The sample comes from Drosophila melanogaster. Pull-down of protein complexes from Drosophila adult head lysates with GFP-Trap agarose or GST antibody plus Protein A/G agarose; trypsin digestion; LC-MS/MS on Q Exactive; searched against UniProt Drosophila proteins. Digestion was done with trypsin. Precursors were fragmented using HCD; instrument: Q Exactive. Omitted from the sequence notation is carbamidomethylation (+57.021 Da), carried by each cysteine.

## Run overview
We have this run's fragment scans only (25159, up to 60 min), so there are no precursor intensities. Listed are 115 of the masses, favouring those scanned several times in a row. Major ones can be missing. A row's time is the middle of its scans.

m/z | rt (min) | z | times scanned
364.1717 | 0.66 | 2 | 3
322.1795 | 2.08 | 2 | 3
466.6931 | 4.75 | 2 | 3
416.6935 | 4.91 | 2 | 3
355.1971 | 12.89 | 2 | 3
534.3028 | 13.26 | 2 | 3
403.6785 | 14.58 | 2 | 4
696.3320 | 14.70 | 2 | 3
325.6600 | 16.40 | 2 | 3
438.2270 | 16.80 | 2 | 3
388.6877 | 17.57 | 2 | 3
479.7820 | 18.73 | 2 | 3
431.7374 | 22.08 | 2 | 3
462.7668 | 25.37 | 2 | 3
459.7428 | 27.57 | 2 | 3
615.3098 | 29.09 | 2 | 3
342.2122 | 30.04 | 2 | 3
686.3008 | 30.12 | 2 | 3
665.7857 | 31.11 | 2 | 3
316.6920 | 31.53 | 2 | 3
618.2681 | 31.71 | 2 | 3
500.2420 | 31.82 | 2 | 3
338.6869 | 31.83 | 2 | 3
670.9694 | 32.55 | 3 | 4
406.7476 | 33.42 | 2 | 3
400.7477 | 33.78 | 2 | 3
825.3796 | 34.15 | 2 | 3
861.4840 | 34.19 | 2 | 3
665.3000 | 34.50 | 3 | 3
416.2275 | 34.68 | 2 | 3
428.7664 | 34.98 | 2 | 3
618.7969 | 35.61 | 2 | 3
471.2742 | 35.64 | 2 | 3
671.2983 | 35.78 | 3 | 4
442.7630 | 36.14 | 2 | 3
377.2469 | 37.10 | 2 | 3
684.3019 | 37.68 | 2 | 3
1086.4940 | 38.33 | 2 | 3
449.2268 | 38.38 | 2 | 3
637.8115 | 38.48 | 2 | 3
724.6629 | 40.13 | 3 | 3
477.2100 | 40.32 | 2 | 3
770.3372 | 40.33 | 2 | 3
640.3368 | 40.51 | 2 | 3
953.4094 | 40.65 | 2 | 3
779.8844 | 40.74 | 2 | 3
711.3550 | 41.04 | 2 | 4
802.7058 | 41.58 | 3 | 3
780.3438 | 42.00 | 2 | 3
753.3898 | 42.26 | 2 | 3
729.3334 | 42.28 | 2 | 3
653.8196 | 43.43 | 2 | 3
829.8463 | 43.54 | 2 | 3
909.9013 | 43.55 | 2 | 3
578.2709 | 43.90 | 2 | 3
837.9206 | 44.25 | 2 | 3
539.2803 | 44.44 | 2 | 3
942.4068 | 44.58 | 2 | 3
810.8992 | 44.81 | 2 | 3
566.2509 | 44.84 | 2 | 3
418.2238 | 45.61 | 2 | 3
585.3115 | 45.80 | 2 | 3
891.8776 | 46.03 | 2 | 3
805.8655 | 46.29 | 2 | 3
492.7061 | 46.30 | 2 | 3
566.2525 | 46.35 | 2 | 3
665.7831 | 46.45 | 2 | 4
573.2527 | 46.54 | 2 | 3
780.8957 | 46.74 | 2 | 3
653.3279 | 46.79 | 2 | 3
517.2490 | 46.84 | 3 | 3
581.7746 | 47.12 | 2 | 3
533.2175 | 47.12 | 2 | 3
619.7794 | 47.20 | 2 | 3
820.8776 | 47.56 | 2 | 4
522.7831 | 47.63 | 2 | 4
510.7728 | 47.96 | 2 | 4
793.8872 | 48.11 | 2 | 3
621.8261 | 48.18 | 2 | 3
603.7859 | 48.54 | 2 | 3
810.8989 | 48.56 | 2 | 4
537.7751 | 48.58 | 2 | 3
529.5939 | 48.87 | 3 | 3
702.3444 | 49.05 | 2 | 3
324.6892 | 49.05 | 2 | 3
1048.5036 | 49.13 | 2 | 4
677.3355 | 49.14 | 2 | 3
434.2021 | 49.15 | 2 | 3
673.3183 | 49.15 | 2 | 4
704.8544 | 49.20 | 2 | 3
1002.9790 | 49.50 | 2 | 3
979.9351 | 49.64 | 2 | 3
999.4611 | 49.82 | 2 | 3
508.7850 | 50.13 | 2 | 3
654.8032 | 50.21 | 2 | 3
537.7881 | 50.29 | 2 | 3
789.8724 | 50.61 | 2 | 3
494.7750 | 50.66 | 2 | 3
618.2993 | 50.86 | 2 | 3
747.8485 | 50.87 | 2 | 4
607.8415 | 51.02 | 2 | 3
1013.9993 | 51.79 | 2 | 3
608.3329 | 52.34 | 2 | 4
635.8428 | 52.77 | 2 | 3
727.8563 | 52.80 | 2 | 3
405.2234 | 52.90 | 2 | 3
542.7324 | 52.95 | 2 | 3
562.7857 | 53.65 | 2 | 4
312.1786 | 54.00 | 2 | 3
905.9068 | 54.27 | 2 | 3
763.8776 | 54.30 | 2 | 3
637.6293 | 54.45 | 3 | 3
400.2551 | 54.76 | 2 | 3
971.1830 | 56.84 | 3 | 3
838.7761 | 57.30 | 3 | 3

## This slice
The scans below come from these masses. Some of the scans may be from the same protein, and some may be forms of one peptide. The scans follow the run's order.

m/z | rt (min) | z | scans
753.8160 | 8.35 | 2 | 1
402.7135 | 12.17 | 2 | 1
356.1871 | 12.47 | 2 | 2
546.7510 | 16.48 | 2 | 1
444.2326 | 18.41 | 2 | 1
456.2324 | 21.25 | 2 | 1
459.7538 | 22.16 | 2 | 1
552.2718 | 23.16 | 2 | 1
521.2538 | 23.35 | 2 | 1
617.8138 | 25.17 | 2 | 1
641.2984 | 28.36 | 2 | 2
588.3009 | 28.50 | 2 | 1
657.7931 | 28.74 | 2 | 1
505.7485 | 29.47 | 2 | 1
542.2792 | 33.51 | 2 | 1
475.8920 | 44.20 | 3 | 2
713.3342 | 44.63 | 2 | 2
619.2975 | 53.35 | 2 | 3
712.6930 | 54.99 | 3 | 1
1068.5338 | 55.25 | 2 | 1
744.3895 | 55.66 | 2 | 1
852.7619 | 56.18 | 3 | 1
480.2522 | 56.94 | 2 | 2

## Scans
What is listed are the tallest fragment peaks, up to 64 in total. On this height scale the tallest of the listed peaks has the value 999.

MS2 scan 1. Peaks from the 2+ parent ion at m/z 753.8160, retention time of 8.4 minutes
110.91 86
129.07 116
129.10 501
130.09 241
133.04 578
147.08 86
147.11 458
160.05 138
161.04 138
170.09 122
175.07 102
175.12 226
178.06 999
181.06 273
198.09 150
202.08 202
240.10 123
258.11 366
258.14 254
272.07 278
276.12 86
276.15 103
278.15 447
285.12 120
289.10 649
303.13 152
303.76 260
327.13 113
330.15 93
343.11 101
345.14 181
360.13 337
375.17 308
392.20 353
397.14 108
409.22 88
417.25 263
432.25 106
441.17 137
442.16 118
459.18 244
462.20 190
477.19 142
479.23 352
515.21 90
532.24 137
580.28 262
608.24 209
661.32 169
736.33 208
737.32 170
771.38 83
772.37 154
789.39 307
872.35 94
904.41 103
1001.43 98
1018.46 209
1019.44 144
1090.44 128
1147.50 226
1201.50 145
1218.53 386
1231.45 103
Labelled peaks: 147.11 = y1 +K | 276.15 = y2 +E | 661.32 = y5 +NRD | 789.39 = y6 +Q | 904.41 = y7 +D | 1018.46 = y8 +N | 1147.50 = y9 +E | 1218.53 = y10 +A | 289.10 = b2 +CQ | 360.13 = b3 +A | 1231.45 = b10 | 129.10 = y1-H2O | 130.09 = y1-NH3 | 258.14 = y2-H2O | 771.38 = y6-H2O | 772.37 = y6-NH3 | 1001.43 = y8-NH3 | 1201.50 = y10-NH3 | 272.07 = b2-NH3 | 343.11 = b3-NH3 | 133.04 = a1
Likeliest peptide: CQAENDQNRDEK - 99%
Source protein: Terribly reduced optic lobes, isoform BD (trol, A0ACD4DAU3)

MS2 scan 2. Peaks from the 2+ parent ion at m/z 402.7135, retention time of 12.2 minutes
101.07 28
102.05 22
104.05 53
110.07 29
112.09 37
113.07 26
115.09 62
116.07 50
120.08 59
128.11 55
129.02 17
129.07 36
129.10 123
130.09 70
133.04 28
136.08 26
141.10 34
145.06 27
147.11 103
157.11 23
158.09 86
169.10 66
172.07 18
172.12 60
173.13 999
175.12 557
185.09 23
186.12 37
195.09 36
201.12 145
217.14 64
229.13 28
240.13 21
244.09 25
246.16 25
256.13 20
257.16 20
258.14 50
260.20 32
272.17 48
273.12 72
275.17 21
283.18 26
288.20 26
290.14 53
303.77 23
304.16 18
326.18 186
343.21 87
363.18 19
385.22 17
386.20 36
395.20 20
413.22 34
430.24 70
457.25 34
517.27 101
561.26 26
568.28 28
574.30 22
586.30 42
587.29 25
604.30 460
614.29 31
Labelled peaks: 175.12 = y1 +R | 246.16 = y2 +A | 343.21 = y3 +P | 430.24 = y4 +S | 517.27 = y5 +S | 604.30 = y6 +S | 201.12 = b2 +SL | 157.11 = y1-H2O | 158.09 = y1-NH3 | 229.13 = y2-NH3 | 326.18 = y3-NH3 | 413.22 = y4-NH3 | 586.30 = y6-H2O | 173.13 = a2 | 141.10 = internal PA-CO | 169.10 = internal PA | 185.09 = internal SP | 256.13 = internal SPA | 112.09 = Imm-R-NH3
Likeliest peptide: SLSSSPAR - 99%
Source protein: Terribly reduced optic lobes, isoform BD (trol, A0ACD4DAU3)

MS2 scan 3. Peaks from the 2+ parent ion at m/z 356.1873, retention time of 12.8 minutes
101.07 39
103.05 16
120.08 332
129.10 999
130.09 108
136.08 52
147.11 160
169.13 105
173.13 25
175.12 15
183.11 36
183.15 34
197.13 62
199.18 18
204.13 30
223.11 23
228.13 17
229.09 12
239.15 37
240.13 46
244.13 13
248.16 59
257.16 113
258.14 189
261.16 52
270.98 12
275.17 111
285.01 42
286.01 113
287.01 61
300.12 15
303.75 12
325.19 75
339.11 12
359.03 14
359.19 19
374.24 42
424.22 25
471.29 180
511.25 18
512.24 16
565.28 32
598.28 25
Labelled peaks: 147.11 = y1 +K | 204.13 = y2 +G | 261.16 = y3 +G | 424.22 = y4 +Y | 511.25 = y5 +S | 598.28 = y6 +S | 129.10 = y1-H2O | 130.09 = y1-NH3 | 244.13 = y3-NH3 | 183.11 = b2-H2O | 173.13 = a2 | 136.08 = Imm-Y
Likeliest peptide: LSSYGGK - 99%
Source protein: Terribly reduced optic lobes, isoform BD (trol, A0ACD4DAU3)

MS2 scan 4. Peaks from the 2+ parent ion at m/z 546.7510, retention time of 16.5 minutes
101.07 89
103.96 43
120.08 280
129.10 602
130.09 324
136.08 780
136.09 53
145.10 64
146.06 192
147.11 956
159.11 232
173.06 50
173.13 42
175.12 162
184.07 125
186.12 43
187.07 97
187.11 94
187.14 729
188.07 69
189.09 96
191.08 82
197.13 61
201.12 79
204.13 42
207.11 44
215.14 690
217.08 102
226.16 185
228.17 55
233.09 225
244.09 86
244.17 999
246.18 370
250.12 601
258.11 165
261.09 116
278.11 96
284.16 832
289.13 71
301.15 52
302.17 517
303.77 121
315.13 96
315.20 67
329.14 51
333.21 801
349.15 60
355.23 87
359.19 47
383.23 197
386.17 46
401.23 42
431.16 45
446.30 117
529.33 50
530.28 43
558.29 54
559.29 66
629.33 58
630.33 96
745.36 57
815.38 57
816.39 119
Labelled peaks: 147.11 = y1 +K | 244.17 = y2 +P | 359.19 = y3 +D | 558.29 = y5 +AQ | 629.33 = y6 +A | 278.11 = b2 +NY | 349.15 = b3 +A | 129.10 = y1-H2O | 130.09 = y1-NH3 | 226.16 = y2-H2O | 261.09 = b2-NH3 | 250.12 = a2 | 258.11 = internal ADA | 315.13 = internal AQD | 329.14 = internal ADAA | 386.17 = internal DAAQ | 101.07 = Imm-Q | 136.08 = Imm-Y
Likeliest peptide: NYADAAQDPK - 99%
Source protein: Cytoplasmic aconitate hydratase (C7LA95)

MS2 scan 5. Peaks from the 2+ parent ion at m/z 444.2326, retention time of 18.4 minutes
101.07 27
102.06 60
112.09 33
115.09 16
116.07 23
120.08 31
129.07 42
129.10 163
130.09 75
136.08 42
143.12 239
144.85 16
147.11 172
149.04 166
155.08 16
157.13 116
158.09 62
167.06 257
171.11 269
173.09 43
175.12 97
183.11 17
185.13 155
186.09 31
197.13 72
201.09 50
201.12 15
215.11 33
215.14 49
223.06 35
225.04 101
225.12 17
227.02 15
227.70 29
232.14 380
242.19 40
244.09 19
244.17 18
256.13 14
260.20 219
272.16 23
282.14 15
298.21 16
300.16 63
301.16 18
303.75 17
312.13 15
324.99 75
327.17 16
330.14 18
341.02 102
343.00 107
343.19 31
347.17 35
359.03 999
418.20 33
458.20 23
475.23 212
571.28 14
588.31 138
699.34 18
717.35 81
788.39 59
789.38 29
Labelled peaks: 175.12 = y1 +R | 232.14 = y2 +G | 347.17 = y3 +D | 418.20 = y4 +A | 475.23 = y5 +G | 588.31 = y6 +I | 717.35 = y7 +E | 788.39 = y8 +A | 171.11 = b2 +VA | 300.16 = b3 +E | 158.09 = y1-NH3 | 215.11 = y2-NH3 | 330.14 = y3-NH3 | 458.20 = y5-NH3 | 571.28 = y6-NH3 | 699.34 = y7-H2O | 282.14 = b3-H2O | 143.12 = a2 | 272.16 = a3 | 244.09 = internal GAD | 102.06 = Imm-E | 112.09 = Imm-R-NH3
Likeliest peptide: VAEIGADGR - 99%
Source protein: Purine-rich binding protein-alpha, isoform B (Pur-alpha, Q9V4D9)

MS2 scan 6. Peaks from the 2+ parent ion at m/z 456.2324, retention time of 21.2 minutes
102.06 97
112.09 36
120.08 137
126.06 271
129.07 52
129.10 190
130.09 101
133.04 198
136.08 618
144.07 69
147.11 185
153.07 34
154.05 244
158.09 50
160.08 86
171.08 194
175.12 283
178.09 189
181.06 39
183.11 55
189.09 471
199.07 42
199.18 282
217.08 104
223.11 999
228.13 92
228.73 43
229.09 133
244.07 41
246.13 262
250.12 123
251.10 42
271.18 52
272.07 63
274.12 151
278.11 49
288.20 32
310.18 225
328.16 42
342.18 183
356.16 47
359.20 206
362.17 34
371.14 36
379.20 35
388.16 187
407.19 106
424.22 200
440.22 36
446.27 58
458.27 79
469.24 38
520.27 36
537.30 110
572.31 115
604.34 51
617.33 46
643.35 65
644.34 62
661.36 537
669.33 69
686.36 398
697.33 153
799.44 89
Labelled peaks: 175.12 = y1 +R | 288.20 = y2 +L | 446.27 = y4 +GT | 604.34 = y6 +GT | 661.36 = y7 +G | 251.10 = b2 +SY | 158.09 = y1-NH3 | 271.18 = y2-NH3 | 643.35 = y7-H2O | 644.34 = y7-NH3 | 223.11 = a2 | 278.11 = internal YGG | 112.09 = Imm-R-NH3 | 136.08 = Imm-Y
Likeliest peptide: SYGGTGTLR - 98%
Source protein: Terribly reduced optic lobes, isoform BD (trol, A0ACD4DAU3)

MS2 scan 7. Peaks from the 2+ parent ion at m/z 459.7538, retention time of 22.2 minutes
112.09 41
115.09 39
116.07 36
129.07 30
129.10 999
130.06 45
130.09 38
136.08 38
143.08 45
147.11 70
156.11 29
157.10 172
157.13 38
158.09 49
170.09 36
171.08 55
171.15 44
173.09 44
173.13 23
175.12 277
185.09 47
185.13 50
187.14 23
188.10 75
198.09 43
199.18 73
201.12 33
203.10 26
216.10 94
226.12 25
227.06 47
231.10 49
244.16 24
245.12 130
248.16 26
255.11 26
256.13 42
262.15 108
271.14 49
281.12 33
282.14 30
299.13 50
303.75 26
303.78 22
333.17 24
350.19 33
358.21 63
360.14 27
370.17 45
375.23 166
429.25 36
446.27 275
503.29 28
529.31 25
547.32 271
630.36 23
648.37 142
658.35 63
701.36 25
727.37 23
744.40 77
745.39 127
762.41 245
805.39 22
Labelled peaks: 175.12 = y1 +R | 262.15 = y2 +S | 375.23 = y3 +L | 446.27 = y4 +A | 547.32 = y5 +T | 648.37 = y6 +T | 762.41 = y7 +N | 157.10 = b2 +GV | 271.14 = b3 +N | 158.09 = y1-NH3 | 245.12 = y2-NH3 | 358.21 = y3-NH3 | 429.25 = y4-NH3 | 529.31 = y5-H2O | 630.36 = y6-H2O | 745.39 = y7-NH3 | 727.37 = b8-NH3 | 129.10 = a2 | 157.13 = internal AL-CO | 173.09 = internal TA | 173.13 = internal LS-CO | 185.09 = internal TT-H2O | 185.13 = internal AL | 188.10 = internal NT-CO | 198.09 = internal NT-H2O | 201.12 = internal LS | 203.10 = internal TT | 216.10 = internal NT | 112.09 = Imm-R-NH3
Likeliest peptide: GVNTTALSR - 99%
Source protein: V-type proton ATPase catalytic subunit A isoform 1 (Vha68-1, P48602)

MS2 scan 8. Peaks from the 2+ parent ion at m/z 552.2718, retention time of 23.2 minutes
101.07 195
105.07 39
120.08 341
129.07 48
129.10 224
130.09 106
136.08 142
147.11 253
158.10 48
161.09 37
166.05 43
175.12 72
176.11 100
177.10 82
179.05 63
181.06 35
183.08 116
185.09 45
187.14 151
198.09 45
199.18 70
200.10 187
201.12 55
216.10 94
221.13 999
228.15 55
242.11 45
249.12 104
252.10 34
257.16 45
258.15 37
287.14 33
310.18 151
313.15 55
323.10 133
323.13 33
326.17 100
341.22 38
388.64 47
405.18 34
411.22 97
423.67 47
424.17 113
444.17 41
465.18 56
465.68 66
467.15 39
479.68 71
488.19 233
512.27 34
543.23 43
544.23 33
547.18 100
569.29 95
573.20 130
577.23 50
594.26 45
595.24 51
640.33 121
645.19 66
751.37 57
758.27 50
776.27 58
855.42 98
Labelled peaks: 147.11 = y1 +K | 310.18 = y2 +Y | 411.22 = y3 +T | 512.27 = y4 +T | 569.29 = y5 +G | 640.33 = y6 +A | 855.42 = y8 +SQ | 249.12 = b2 +TF | 129.10 = y1-H2O | 130.09 = y1-NH3 | 751.37 = y7-NH3 | 221.13 = a2 | 129.07 = internal AG | 198.09 = internal SQ-H2O | 200.10 = internal QA | 216.10 = internal SQ | 287.14 = internal SQA | 101.07 = Imm-Q | 120.08 = Imm-F | 136.08 = Imm-Y
Likeliest peptide: TFSQAGTTYK - 99%
Source protein: Cytoplasmic aconitate hydratase (C7LA95)

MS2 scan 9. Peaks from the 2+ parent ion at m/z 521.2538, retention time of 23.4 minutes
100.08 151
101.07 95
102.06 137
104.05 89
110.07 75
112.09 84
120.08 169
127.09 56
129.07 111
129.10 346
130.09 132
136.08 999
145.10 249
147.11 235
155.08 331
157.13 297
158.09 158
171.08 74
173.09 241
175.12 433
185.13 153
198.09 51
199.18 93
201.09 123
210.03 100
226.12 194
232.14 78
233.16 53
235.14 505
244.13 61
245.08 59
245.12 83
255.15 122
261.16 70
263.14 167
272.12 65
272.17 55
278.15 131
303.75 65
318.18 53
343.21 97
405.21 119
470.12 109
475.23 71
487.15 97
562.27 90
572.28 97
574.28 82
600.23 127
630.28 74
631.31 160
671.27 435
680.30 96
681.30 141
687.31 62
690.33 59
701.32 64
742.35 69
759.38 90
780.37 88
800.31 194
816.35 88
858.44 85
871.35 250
Labelled peaks: 147.11 = y1 +K | 261.16 = y2 +N | 318.18 = y3 +G | 405.21 = y4 +S | 680.30 = y7 +SGM | 263.14 = b2 +VY | 129.10 = y1-H2O | 130.09 = y1-NH3 | 244.13 = y2-NH3 | 235.14 = a2 | 104.05 = Imm-M | 136.08 = Imm-Y
Likeliest peptide: VYVSGMSGNK - 99%
Source protein: SH3 domain-binding glutamic acid-rich protein homolog (Sh3beta, Q9NFP5)

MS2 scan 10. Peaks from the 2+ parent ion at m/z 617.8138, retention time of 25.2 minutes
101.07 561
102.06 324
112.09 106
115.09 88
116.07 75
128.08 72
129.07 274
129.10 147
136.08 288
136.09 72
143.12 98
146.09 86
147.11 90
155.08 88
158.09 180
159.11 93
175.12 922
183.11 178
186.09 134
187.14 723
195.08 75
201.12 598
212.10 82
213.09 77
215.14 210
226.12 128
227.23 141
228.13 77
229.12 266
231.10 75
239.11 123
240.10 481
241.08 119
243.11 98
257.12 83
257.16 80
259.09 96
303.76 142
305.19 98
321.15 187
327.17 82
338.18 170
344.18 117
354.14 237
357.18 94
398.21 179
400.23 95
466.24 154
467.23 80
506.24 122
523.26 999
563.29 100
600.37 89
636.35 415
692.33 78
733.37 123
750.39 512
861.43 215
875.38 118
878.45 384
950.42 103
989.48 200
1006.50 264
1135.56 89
Labelled peaks: 175.12 = y1 +R | 338.18 = y2 +Y | 466.24 = y3 +Q | 523.26 = y4 +G | 636.35 = y5 +L | 750.39 = y6 +N | 878.45 = y7 +Q | 1006.50 = y8 +Q | 1135.56 = y9 +E | 229.12 = b2 +VE | 357.18 = b3 +Q | 158.09 = y1-NH3 | 321.15 = y2-NH3 | 506.24 = y4-NH3 | 733.37 = y6-NH3 | 861.43 = y7-NH3 | 989.48 = y8-NH3 | 467.23 = b4-H2O | 201.12 = a2 | 186.09 = internal GQ | 228.13 = internal NL | 243.11 = internal QN | 257.12 = internal QQ | 101.07 = Imm-Q | 102.06 = Imm-E | 112.09 = Imm-R-NH3 | 136.08 = Imm-Y
Likeliest peptide: VEQQNLGQYR - 99%
Source protein: Terribly reduced optic lobes, isoform BD (trol, A0ACD4DAU3)

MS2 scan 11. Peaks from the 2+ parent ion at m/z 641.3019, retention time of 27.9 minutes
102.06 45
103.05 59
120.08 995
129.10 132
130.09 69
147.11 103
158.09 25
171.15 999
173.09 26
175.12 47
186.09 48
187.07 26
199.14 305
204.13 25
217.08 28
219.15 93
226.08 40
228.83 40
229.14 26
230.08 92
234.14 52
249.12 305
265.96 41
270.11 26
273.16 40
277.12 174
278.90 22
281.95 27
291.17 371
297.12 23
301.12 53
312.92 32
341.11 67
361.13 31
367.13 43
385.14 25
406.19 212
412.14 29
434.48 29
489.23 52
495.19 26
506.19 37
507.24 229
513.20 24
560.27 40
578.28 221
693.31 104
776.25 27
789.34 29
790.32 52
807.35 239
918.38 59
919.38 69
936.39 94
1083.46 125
Labelled peaks: 147.11 = y1 +K | 234.14 = y2 +S | 291.17 = y3 +G | 406.19 = y4 +D | 507.24 = y5 +T | 578.28 = y6 +A | 693.31 = y7 +D | 807.35 = y8 +N | 936.39 = y9 +E | 1083.46 = y10 +F | 199.14 = b2 +VV | 129.10 = y1-H2O | 130.09 = y1-NH3 | 273.16 = y3-H2O | 489.23 = y5-H2O | 560.27 = y6-H2O | 789.34 = y8-H2O | 790.32 = y8-NH3 | 918.38 = y9-H2O | 171.15 = a2 | 173.09 = internal AT | 187.07 = internal DA | 217.08 = internal TD | 230.08 = internal ND | 249.12 = internal FE-CO | 277.12 = internal FE | 506.19 = internal FEND | 102.06 = Imm-E | 120.08 = Imm-F
Likeliest peptide: VVFENDATDGSK - 99%
Source protein: Cytoplasmic aconitate hydratase (C7LA95)

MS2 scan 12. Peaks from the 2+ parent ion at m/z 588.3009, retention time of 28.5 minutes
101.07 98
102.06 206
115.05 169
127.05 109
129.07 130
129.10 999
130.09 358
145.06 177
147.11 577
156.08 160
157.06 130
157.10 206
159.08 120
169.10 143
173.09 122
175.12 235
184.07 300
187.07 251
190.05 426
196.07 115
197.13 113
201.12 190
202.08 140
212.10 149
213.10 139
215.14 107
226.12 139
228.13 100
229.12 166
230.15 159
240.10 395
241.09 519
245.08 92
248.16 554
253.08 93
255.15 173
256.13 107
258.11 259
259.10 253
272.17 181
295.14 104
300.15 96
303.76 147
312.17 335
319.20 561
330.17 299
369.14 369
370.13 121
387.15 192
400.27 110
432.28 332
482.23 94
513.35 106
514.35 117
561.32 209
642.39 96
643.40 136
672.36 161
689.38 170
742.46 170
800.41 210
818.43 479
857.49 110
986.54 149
Labelled peaks: 147.11 = y1 +K | 248.16 = y2 +T | 319.20 = y3 +A | 432.28 = y4 +L | 561.32 = y5 +E | 689.38 = y6 +Q | 818.43 = y7 +E | 115.05 = b2 +GG | 202.08 = b3 +S | 259.10 = b4 +G | 129.10 = y1-H2O | 130.09 = y1-NH3 | 230.15 = y2-H2O | 672.36 = y6-NH3 | 800.41 = y7-H2O | 184.07 = b3-H2O | 241.09 = b4-H2O | 369.14 = internal EQE-H2O | 387.15 = internal EQE | 101.07 = Imm-Q | 102.06 = Imm-E
Likeliest peptide: GGSGVEQELATK - 99%
Source protein: Purine-rich binding protein-alpha, isoform B (Pur-alpha, Q9V4D9)

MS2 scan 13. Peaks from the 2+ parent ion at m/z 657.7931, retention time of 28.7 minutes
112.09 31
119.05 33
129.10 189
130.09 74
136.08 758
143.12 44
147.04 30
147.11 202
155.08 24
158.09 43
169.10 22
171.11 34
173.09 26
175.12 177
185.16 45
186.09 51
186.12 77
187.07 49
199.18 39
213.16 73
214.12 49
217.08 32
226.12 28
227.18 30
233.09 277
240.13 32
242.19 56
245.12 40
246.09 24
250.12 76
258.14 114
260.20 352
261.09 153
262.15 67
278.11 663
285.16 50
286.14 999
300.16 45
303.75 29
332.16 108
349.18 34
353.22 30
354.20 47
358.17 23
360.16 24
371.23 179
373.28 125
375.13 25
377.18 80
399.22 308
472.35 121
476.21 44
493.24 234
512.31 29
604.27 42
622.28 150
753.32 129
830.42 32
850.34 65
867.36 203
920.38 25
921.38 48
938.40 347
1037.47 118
Labelled peaks: 175.12 = y1 +R | 262.15 = y2 +S | 349.18 = y3 +S | 493.24 = y5 +GS | 622.28 = y6 +E | 753.32 = y7 +M | 867.36 = y8 +N | 938.40 = y9 +A | 1037.47 = y10 +V | 278.11 = b2 +YN | 377.18 = b3 +V | 158.09 = y1-NH3 | 245.12 = y2-NH3 | 332.16 = y3-NH3 | 476.21 = y5-NH3 | 604.27 = y6-H2O | 850.34 = y8-NH3 | 920.38 = y9-H2O | 921.38 = y9-NH3 | 261.09 = b2-NH3 | 360.16 = b3-NH3 | 250.12 = a2 | 143.12 = internal VA-CO | 171.11 = internal VA | 186.09 = internal AN | 186.12 = internal NV-CO | 187.07 = internal EG | 214.12 = internal NV | 246.09 = internal NM | 285.16 = internal NVA | 375.13 = internal NME | 112.09 = Imm-R-NH3 | 136.08 = Imm-Y
Likeliest peptide: YNVANMEGSSSR - 99%
Source protein: Purine-rich binding protein-alpha, isoform B (Pur-alpha, Q9V4D9)

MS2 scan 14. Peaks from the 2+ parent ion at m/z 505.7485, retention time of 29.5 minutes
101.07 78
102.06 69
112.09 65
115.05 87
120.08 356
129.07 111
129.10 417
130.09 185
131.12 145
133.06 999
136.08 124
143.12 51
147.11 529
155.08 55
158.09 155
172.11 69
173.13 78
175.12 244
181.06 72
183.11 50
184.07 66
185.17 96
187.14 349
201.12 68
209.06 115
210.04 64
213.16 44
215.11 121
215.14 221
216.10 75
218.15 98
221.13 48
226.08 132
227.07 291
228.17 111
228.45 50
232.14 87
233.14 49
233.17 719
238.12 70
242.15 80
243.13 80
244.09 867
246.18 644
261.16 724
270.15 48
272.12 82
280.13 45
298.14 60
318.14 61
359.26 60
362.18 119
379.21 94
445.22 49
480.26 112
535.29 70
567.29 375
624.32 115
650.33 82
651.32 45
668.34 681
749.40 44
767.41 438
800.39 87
Labelled peaks: 175.12 = y1 +R | 232.14 = y2 +G | 379.21 = y3 +F | 480.26 = y4 +T | 567.29 = y5 +S | 668.34 = y6 +T | 767.41 = y7 +V | 244.09 = b2 +DQ | 158.09 = y1-NH3 | 215.11 = y2-NH3 | 362.18 = y3-NH3 | 650.33 = y6-H2O | 749.40 = y7-H2O | 226.08 = b2-H2O | 227.07 = b2-NH3 | 216.10 = a2 | 101.07 = Imm-Q | 112.09 = Imm-R-NH3 | 120.08 = Imm-F
Likeliest peptide: DQVTSTFGR - 99%
Source protein: Terribly reduced optic lobes, isoform BD (trol, A0ACD4DAU3)

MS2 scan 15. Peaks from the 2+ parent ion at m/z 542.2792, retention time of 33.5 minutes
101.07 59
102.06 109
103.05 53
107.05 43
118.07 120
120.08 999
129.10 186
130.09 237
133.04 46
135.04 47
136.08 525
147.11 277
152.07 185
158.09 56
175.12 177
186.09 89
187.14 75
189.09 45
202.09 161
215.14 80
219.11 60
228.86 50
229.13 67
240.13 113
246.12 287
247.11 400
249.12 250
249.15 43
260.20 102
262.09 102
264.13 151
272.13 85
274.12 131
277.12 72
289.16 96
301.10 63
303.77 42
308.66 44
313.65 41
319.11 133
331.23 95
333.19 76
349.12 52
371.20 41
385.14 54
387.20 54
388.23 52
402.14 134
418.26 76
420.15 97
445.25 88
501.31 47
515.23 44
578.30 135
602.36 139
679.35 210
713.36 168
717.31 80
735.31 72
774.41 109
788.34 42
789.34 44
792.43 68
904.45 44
Labelled peaks: 147.11 = y1 +K | 260.20 = y2 +I | 331.23 = y3 +A | 418.26 = y4 +S | 578.30 = y5 +C | 679.35 = y6 +T | 792.43 = y7 +L | 129.10 = y1-H2O | 130.09 = y1-NH3 | 774.41 = y7-H2O | 274.12 = b2-H2O | 387.20 = b3-H2O | 735.31 = b6-H2O | 101.07 = a1 | 264.13 = a2 | 301.10 = internal CSA-H2O | 319.11 = internal CSA | 349.12 = internal TCS | 420.15 = internal TCSA | 133.04 = Imm-C(cam) | 136.08 = Imm-Y
Likeliest peptide: QYLTCSAIK - 99%
Source protein: Odorant-binding protein 99c (Obp99c, A9QJL0)

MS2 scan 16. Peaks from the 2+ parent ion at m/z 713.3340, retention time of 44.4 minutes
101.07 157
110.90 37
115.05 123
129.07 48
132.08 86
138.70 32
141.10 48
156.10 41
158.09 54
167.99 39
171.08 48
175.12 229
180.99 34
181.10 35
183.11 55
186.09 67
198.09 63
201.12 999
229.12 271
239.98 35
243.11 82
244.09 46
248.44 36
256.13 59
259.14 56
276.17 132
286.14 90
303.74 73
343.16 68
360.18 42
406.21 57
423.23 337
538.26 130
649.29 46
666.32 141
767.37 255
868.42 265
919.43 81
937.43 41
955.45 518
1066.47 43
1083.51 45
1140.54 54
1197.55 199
Labelled peaks: 175.12 = y1 +R | 276.17 = y2 +T | 423.23 = y3 +F | 538.26 = y4 +D | 666.32 = y5 +Q | 767.37 = y6 +T | 868.42 = y7 +T | 955.45 = y8 +S | 1083.51 = y9 +Q | 1140.54 = y10 +G | 1197.55 = y11 +G | 229.12 = b2 +DL | 286.14 = b3 +G | 343.16 = b4 +G | 158.09 = y1-NH3 | 259.14 = y2-NH3 | 406.21 = y3-NH3 | 649.29 = y5-NH3 | 937.43 = y8-H2O | 1066.47 = y9-NH3 | 201.12 = a2 | 115.05 = internal GG | 186.09 = internal GQ | 243.11 = internal GGQ | 244.09 = internal QD | 101.07 = Imm-Q
Likeliest peptide: DLGGQSTTQDFTR - 99%
Source protein: Isocitric dehydrogenase subunit beta (Idh3b, Q9VD58)

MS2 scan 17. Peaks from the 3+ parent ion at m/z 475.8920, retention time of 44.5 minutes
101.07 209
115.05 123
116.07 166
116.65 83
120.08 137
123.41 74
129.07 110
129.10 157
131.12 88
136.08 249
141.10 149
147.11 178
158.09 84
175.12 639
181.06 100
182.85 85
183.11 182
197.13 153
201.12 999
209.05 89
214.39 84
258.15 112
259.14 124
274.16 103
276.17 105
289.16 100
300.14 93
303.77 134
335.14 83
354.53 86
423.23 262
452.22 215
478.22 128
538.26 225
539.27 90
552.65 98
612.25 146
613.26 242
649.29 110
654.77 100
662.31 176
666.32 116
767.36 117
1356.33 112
The same neutral mass as scan 16, at another charge and at about the same time. Recurring here: that scan's y1, y2, y3, y4, y5 and y6.
Labelled peaks: 175.12 = y1 +R | 276.17 = y2 +T | 423.23 = y3 +F | 538.26 = y4 +D | 666.32 = y5 +Q | 767.36 = y6 +T | 478.22 = y8^2 +ST | 158.09 = y1-NH3 | 259.14 = y2-NH3 | 649.29 = y5-NH3 | 201.12 = a2 | 258.15 = a3 | 115.05 = internal GG | 101.07 = Imm-Q | 120.08 = Imm-F
Likeliest peptide: DLGGQSTTQDFTR - 99%
Source protein: Isocitric dehydrogenase subunit beta (Idh3b, Q9VD58)

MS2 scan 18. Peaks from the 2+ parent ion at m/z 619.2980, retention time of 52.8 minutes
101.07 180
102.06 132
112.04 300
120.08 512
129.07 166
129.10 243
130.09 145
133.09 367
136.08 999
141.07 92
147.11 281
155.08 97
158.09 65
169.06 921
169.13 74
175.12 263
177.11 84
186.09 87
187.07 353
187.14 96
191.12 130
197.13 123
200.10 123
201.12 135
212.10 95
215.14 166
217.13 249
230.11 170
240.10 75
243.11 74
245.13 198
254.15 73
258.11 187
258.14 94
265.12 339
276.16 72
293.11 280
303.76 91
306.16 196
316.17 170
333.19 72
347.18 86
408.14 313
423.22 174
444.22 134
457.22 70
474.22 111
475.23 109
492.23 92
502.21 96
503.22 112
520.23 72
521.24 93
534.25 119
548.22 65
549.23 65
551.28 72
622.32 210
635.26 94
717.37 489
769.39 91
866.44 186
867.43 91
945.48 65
Labelled peaks: 147.11 = y1 +K | 276.16 = y2 +E | 423.22 = y3 +F | 551.28 = y4 +Q | 622.32 = y5 +A | 769.39 = y6 +F | 866.44 = y7 +P | 187.07 = b2 +[Acetyl]-SG | 258.11 = b3 +A | 129.10 = y1-H2O | 130.09 = y1-NH3 | 258.14 = y2-H2O | 534.25 = y4-NH3 | 169.06 = b2-H2O | 240.10 = b3-H2O | 102.06 = a1 | 230.11 = a3 | 243.11 = internal GAN | 316.17 = internal PFA | 444.22 = internal PFAQ | 101.07 = Imm-Q | 120.08 = Imm-F
Likeliest peptide: [Acetyl]-SGANPFAQFEK - 99%
Source protein: Cytoplasmic aconitate hydratase (C7LA95)

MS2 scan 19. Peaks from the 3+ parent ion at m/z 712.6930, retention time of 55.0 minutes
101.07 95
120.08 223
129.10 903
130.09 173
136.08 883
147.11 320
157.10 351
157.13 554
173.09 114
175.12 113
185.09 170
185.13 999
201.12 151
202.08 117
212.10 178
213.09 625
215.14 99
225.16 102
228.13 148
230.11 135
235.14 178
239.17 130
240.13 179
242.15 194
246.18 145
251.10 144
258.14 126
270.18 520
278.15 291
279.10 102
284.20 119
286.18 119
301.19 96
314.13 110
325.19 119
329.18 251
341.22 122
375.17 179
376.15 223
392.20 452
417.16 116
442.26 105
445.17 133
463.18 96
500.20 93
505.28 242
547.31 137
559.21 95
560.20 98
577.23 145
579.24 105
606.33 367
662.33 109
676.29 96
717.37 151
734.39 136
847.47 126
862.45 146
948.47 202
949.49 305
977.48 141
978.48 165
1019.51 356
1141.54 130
Labelled peaks: 147.11 = y1 +K | 278.15 = y2 +M | 392.20 = y3 +N | 505.28 = y4 +L | 606.33 = y5 +T | 847.47 = y7 +LQ | 1019.51 = y9 +GD | 157.10 = b2 +GV | 270.18 = b3 +L | 341.22 = b4 +A | 442.26 = b5 +T | 130.09 = y1-NH3 | 375.17 = y3-NH3 | 129.10 = a2 | 157.13 = internal LA-CO | 173.09 = internal AT | 185.09 = internal PD-CO | 185.13 = internal LA | 202.08 = internal SN | 212.10 = internal QT-H2O | 213.09 = internal PD | 215.14 = internal TL | 228.13 = internal LN | 230.11 = internal QT | 242.15 = internal LQ | 251.10 = internal YS | 279.10 = internal DY | 284.20 = internal VLA | 286.18 = internal LAT | 314.13 = internal TPD | 329.18 = internal TLN | 376.15 = internal PDY | 463.18 = internal PDYS | 577.23 = internal PDYSN | 676.29 = internal PDYSNV | 101.07 = Imm-Q | 136.08 = Imm-Y
Likeliest peptide: GVLATPDYSNVGDLQTLNMK - 99%
Source protein: Isocitric dehydrogenase subunit beta (Idh3b, Q9VD58)

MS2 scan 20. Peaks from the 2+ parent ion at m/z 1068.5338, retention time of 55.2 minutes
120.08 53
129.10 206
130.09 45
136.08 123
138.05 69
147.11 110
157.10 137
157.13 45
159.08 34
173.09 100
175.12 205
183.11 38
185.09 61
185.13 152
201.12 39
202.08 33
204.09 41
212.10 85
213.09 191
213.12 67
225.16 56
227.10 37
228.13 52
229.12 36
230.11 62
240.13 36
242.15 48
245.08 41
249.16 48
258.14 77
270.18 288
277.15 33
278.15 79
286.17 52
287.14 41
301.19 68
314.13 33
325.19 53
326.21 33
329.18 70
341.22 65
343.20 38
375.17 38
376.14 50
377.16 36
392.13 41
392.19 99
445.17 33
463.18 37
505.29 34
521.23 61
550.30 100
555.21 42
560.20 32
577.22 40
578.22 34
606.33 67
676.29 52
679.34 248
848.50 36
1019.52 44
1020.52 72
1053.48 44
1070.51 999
Same neutral mass as scan 19, at another charge and at about the same time. Recurring here: scan 19's b2, b3, b4, y1, y2, y3, y5 and y9.
Labelled peaks: 147.11 = y1 +K | 278.15 = y2 +M | 392.19 = y3 +N | 606.33 = y5 +TL | 1019.52 = y9 | 157.10 = b2 +GV | 270.18 = b3 +L | 341.22 = b4 +A | 130.09 = y1-NH3 | 375.17 = y3-NH3 | 129.10 = a2 | 286.17 = internal LAT | 314.13 = internal TPD | 325.19 = internal LQT-H2O | 329.18 = internal TLN | 343.20 = internal LQT | 463.18 = internal PDYS | 577.22 = internal PDYSN | 676.29 = internal PDYSNV | 136.08 = Imm-Y
Likeliest peptide: GVLATPDYSNVGDLQTLNMK - 90%
Source protein: Isocitric dehydrogenase subunit beta (Idh3b, Q9VD58)

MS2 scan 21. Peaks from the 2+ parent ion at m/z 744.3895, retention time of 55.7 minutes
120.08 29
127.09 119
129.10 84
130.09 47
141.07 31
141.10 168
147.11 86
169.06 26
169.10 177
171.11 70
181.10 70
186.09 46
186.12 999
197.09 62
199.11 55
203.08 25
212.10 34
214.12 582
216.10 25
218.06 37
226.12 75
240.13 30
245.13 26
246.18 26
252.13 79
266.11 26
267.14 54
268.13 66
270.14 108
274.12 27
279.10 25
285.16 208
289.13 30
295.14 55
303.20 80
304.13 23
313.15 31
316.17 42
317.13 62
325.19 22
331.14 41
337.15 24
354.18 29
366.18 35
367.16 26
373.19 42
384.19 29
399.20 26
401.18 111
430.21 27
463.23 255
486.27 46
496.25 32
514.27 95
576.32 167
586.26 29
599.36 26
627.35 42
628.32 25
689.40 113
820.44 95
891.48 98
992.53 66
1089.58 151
Labelled peaks: 147.11 = y1 +K | 246.18 = y2 +V | 303.20 = y3 +G | 463.23 = y4 +C | 576.32 = y5 +L | 689.40 = y6 +L | 820.44 = y7 +M | 891.48 = y8 +A | 992.53 = y9 +T | 1089.58 = y10 +P | 214.12 = b2 +NV | 285.16 = b3 +A | 399.20 = b4 +N | 496.25 = b5 +P | 129.10 = y1-H2O | 130.09 = y1-NH3 | 197.09 = b2-NH3 | 267.14 = b3-H2O | 268.13 = b3-NH3 | 186.12 = a2 | 171.11 = internal VA | 181.10 = internal PT-H2O | 186.09 = internal AN | 199.11 = internal PT | 203.08 = internal AM | 212.10 = internal NP | 218.06 = internal CG | 245.13 = internal ML | 252.13 = internal PTA-H2O | 270.14 = internal PTA | 274.12 = internal LC | 295.14 = internal NPT-H2O | 304.13 = internal TAM | 313.15 = internal NPT | 316.17 = internal AML | 317.13 = internal CGV | 331.14 = internal LCG | 384.19 = internal ANPT | 401.18 = internal PTAM | 430.21 = internal LCGV | 514.27 = internal PTAML | 627.35 = internal PTAMLL
Likeliest peptide: NVANPTAMLLCGVK - 99%
Source protein: Isocitric dehydrogenase subunit beta (Idh3b, Q9VD58)

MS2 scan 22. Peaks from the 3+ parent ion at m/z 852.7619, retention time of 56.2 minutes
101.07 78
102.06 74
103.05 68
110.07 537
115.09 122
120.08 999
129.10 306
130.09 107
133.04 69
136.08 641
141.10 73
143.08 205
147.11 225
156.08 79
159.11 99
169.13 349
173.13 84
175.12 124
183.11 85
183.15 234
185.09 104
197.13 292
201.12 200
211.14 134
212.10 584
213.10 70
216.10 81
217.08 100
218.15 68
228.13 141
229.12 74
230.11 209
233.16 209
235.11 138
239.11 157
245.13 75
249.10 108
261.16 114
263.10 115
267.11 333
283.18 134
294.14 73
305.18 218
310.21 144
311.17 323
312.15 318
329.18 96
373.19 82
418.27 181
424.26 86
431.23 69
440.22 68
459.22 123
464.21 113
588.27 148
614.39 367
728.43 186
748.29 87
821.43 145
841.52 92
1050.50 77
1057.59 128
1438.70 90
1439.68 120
Labelled peaks: 147.11 = y1 +K | 218.15 = y2 +A | 305.18 = y3 +S | 418.27 = y4 +L | 614.39 = y6 +PV | 728.43 = y7 +N | 841.52 = y8 +I | 1057.59 = y10 +SE | 143.08 = b2 +AA | 230.11 = b3 +S | 329.18 = b4 +V | 129.10 = y1-H2O | 130.09 = y1-NH3 | 201.12 = y2-NH3 | 212.10 = b3-H2O | 311.17 = b4-H2O | 115.09 = a2 | 169.13 = internal VP-CO | 197.13 = internal VP | 217.08 = internal SE | 228.13 = internal IN | 233.16 = internal FL-CO | 235.11 = internal DF-CO | 261.16 = internal FL | 263.10 = internal DF | 310.21 = internal PVL | 312.15 = internal PVD | 424.26 = internal INPV | 588.27 = internal PVDFE | 102.06 = Imm-E | 120.08 = Imm-F | 133.04 = Imm-C(cam) | 136.08 = Imm-Y
Likeliest peptide: AASVPVDFECYFLSEINPVLSAK - 99%
Source protein: Isocitric dehydrogenase subunit beta (Idh3b, Q9VD58)

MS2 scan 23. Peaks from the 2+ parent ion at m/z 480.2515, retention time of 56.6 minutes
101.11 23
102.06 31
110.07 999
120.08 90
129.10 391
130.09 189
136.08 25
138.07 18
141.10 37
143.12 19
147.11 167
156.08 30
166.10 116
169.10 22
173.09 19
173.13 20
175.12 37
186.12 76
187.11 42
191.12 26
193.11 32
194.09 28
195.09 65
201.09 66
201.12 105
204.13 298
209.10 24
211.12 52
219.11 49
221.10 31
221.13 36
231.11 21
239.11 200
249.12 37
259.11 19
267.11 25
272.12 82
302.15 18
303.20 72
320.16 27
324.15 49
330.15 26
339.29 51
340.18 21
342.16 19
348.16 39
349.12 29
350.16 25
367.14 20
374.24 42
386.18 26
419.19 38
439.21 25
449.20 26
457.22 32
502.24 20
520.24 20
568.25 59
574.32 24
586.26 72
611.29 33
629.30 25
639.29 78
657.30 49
Labelled peaks: 147.11 = y1 +K | 204.13 = y2 +G | 303.20 = y3 +V | 374.24 = y4 +A | 574.32 = y6 +AE | 239.11 = b2 +HT | 386.18 = b3 +F | 457.22 = b4 +A | 586.26 = b5 +E | 657.30 = b6 +A | 129.10 = y1-H2O | 130.09 = y1-NH3 | 186.12 = y2-H2O | 187.11 = y2-NH3 | 221.10 = b2-H2O | 439.21 = b4-H2O | 568.25 = b5-H2O | 639.29 = b6-H2O | 211.12 = a2 | 629.30 = a6 | 173.09 = internal AE-CO | 191.12 = internal FA-CO | 201.09 = internal AE | 219.11 = internal FA | 221.13 = internal TF-CO | 231.11 = internal TF-H2O | 249.12 = internal TF | 272.12 = internal AEA | 302.15 = internal TFA-H2O | 320.16 = internal TFA | 330.15 = internal FAE-H2O | 348.16 = internal FAE | 419.19 = internal FAEA | 449.20 = internal TFAE | 101.11 = Imm-K | 102.06 = Imm-E | 110.07 = Imm-H | 120.08 = Imm-F
Likeliest peptide: HTFAEAVGK - 99%
Source protein: Isocitric dehydrogenase subunit beta (Idh3b, Q9VD58)

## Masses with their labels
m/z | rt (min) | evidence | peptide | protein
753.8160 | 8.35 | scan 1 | CQAENDQNRDEK | trol
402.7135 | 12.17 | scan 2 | SLSSSPAR | trol
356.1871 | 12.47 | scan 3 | LSSYGGK | trol
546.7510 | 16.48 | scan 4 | NYADAAQDPK | Cytoplasmic aconitate hydratase (C7LA95)
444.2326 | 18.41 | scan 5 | VAEIGADGR | Pur-alpha
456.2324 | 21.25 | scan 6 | SYGGTGTLR | trol
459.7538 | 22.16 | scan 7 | GVNTTALSR | Vha68-1
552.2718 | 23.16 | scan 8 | TFSQAGTTYK | Cytoplasmic aconitate hydratase (C7LA95)
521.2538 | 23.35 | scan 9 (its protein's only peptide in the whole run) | VYVSGMSGNK | Sh3beta (rests on one peptide)
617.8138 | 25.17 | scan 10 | VEQQNLGQYR | trol
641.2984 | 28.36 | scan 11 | VVFENDATDGSK | Cytoplasmic aconitate hydratase (C7LA95)
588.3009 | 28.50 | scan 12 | GGSGVEQELATK | Pur-alpha
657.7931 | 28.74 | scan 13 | YNVANMEGSSSR | Pur-alpha
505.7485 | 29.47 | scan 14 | DQVTSTFGR | trol
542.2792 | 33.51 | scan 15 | QYLTCSAIK | Obp99c
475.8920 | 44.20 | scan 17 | DLGGQSTTQDFTR | Idh3b
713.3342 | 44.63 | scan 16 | DLGGQSTTQDFTR | Idh3b
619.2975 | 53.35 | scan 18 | [Acetyl]-SGANPFAQFEK | Cytoplasmic aconitate hydratase (C7LA95)
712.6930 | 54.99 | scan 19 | GVLATPDYSNVGDLQTLNMK | Idh3b
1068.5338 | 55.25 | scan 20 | GVLATPDYSNVGDLQTLNMK | Idh3b
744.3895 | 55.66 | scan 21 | NVANPTAMLLCGVK | Idh3b
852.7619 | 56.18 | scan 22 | AASVPVDFECYFLSEINPVLSAK | Idh3b
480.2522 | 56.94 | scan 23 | HTFAEAVGK | Idh3b

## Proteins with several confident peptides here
- Scans 1, 2, 3, 6, 10 and 14: 6 peptides of Terribly reduced optic lobes, isoform BD (trol, A0ACD4DAU3). These scans cover residues 1608-1616, 2059-2067, 2125-2131, 2857-2868, 2925-2932 and 3339-3348 of its 4489 residues.
- Scans 4, 8, 11 and 18: 4 peptides of Cytoplasmic aconitate hydratase (C7LA95). These scans cover residues 35-55, 225-236 and 387-396 of its 932 residues.
- Scans 5, 12 and 13: 3 peptides of Purine-rich binding protein-alpha, isoform B (Pur-alpha, Q9V4D9). These scans cover residues 16-27, 36-47 and 71-79 of its 275 residues.
- Scans 16, 17, 19, 20, 21, 22 and 23: 5 peptides of Isocitric dehydrogenase subunit beta (Idh3b, Q9VD58). These scans cover residues 62-84, 101-120, 298-320 and 351-363 of its 370 residues.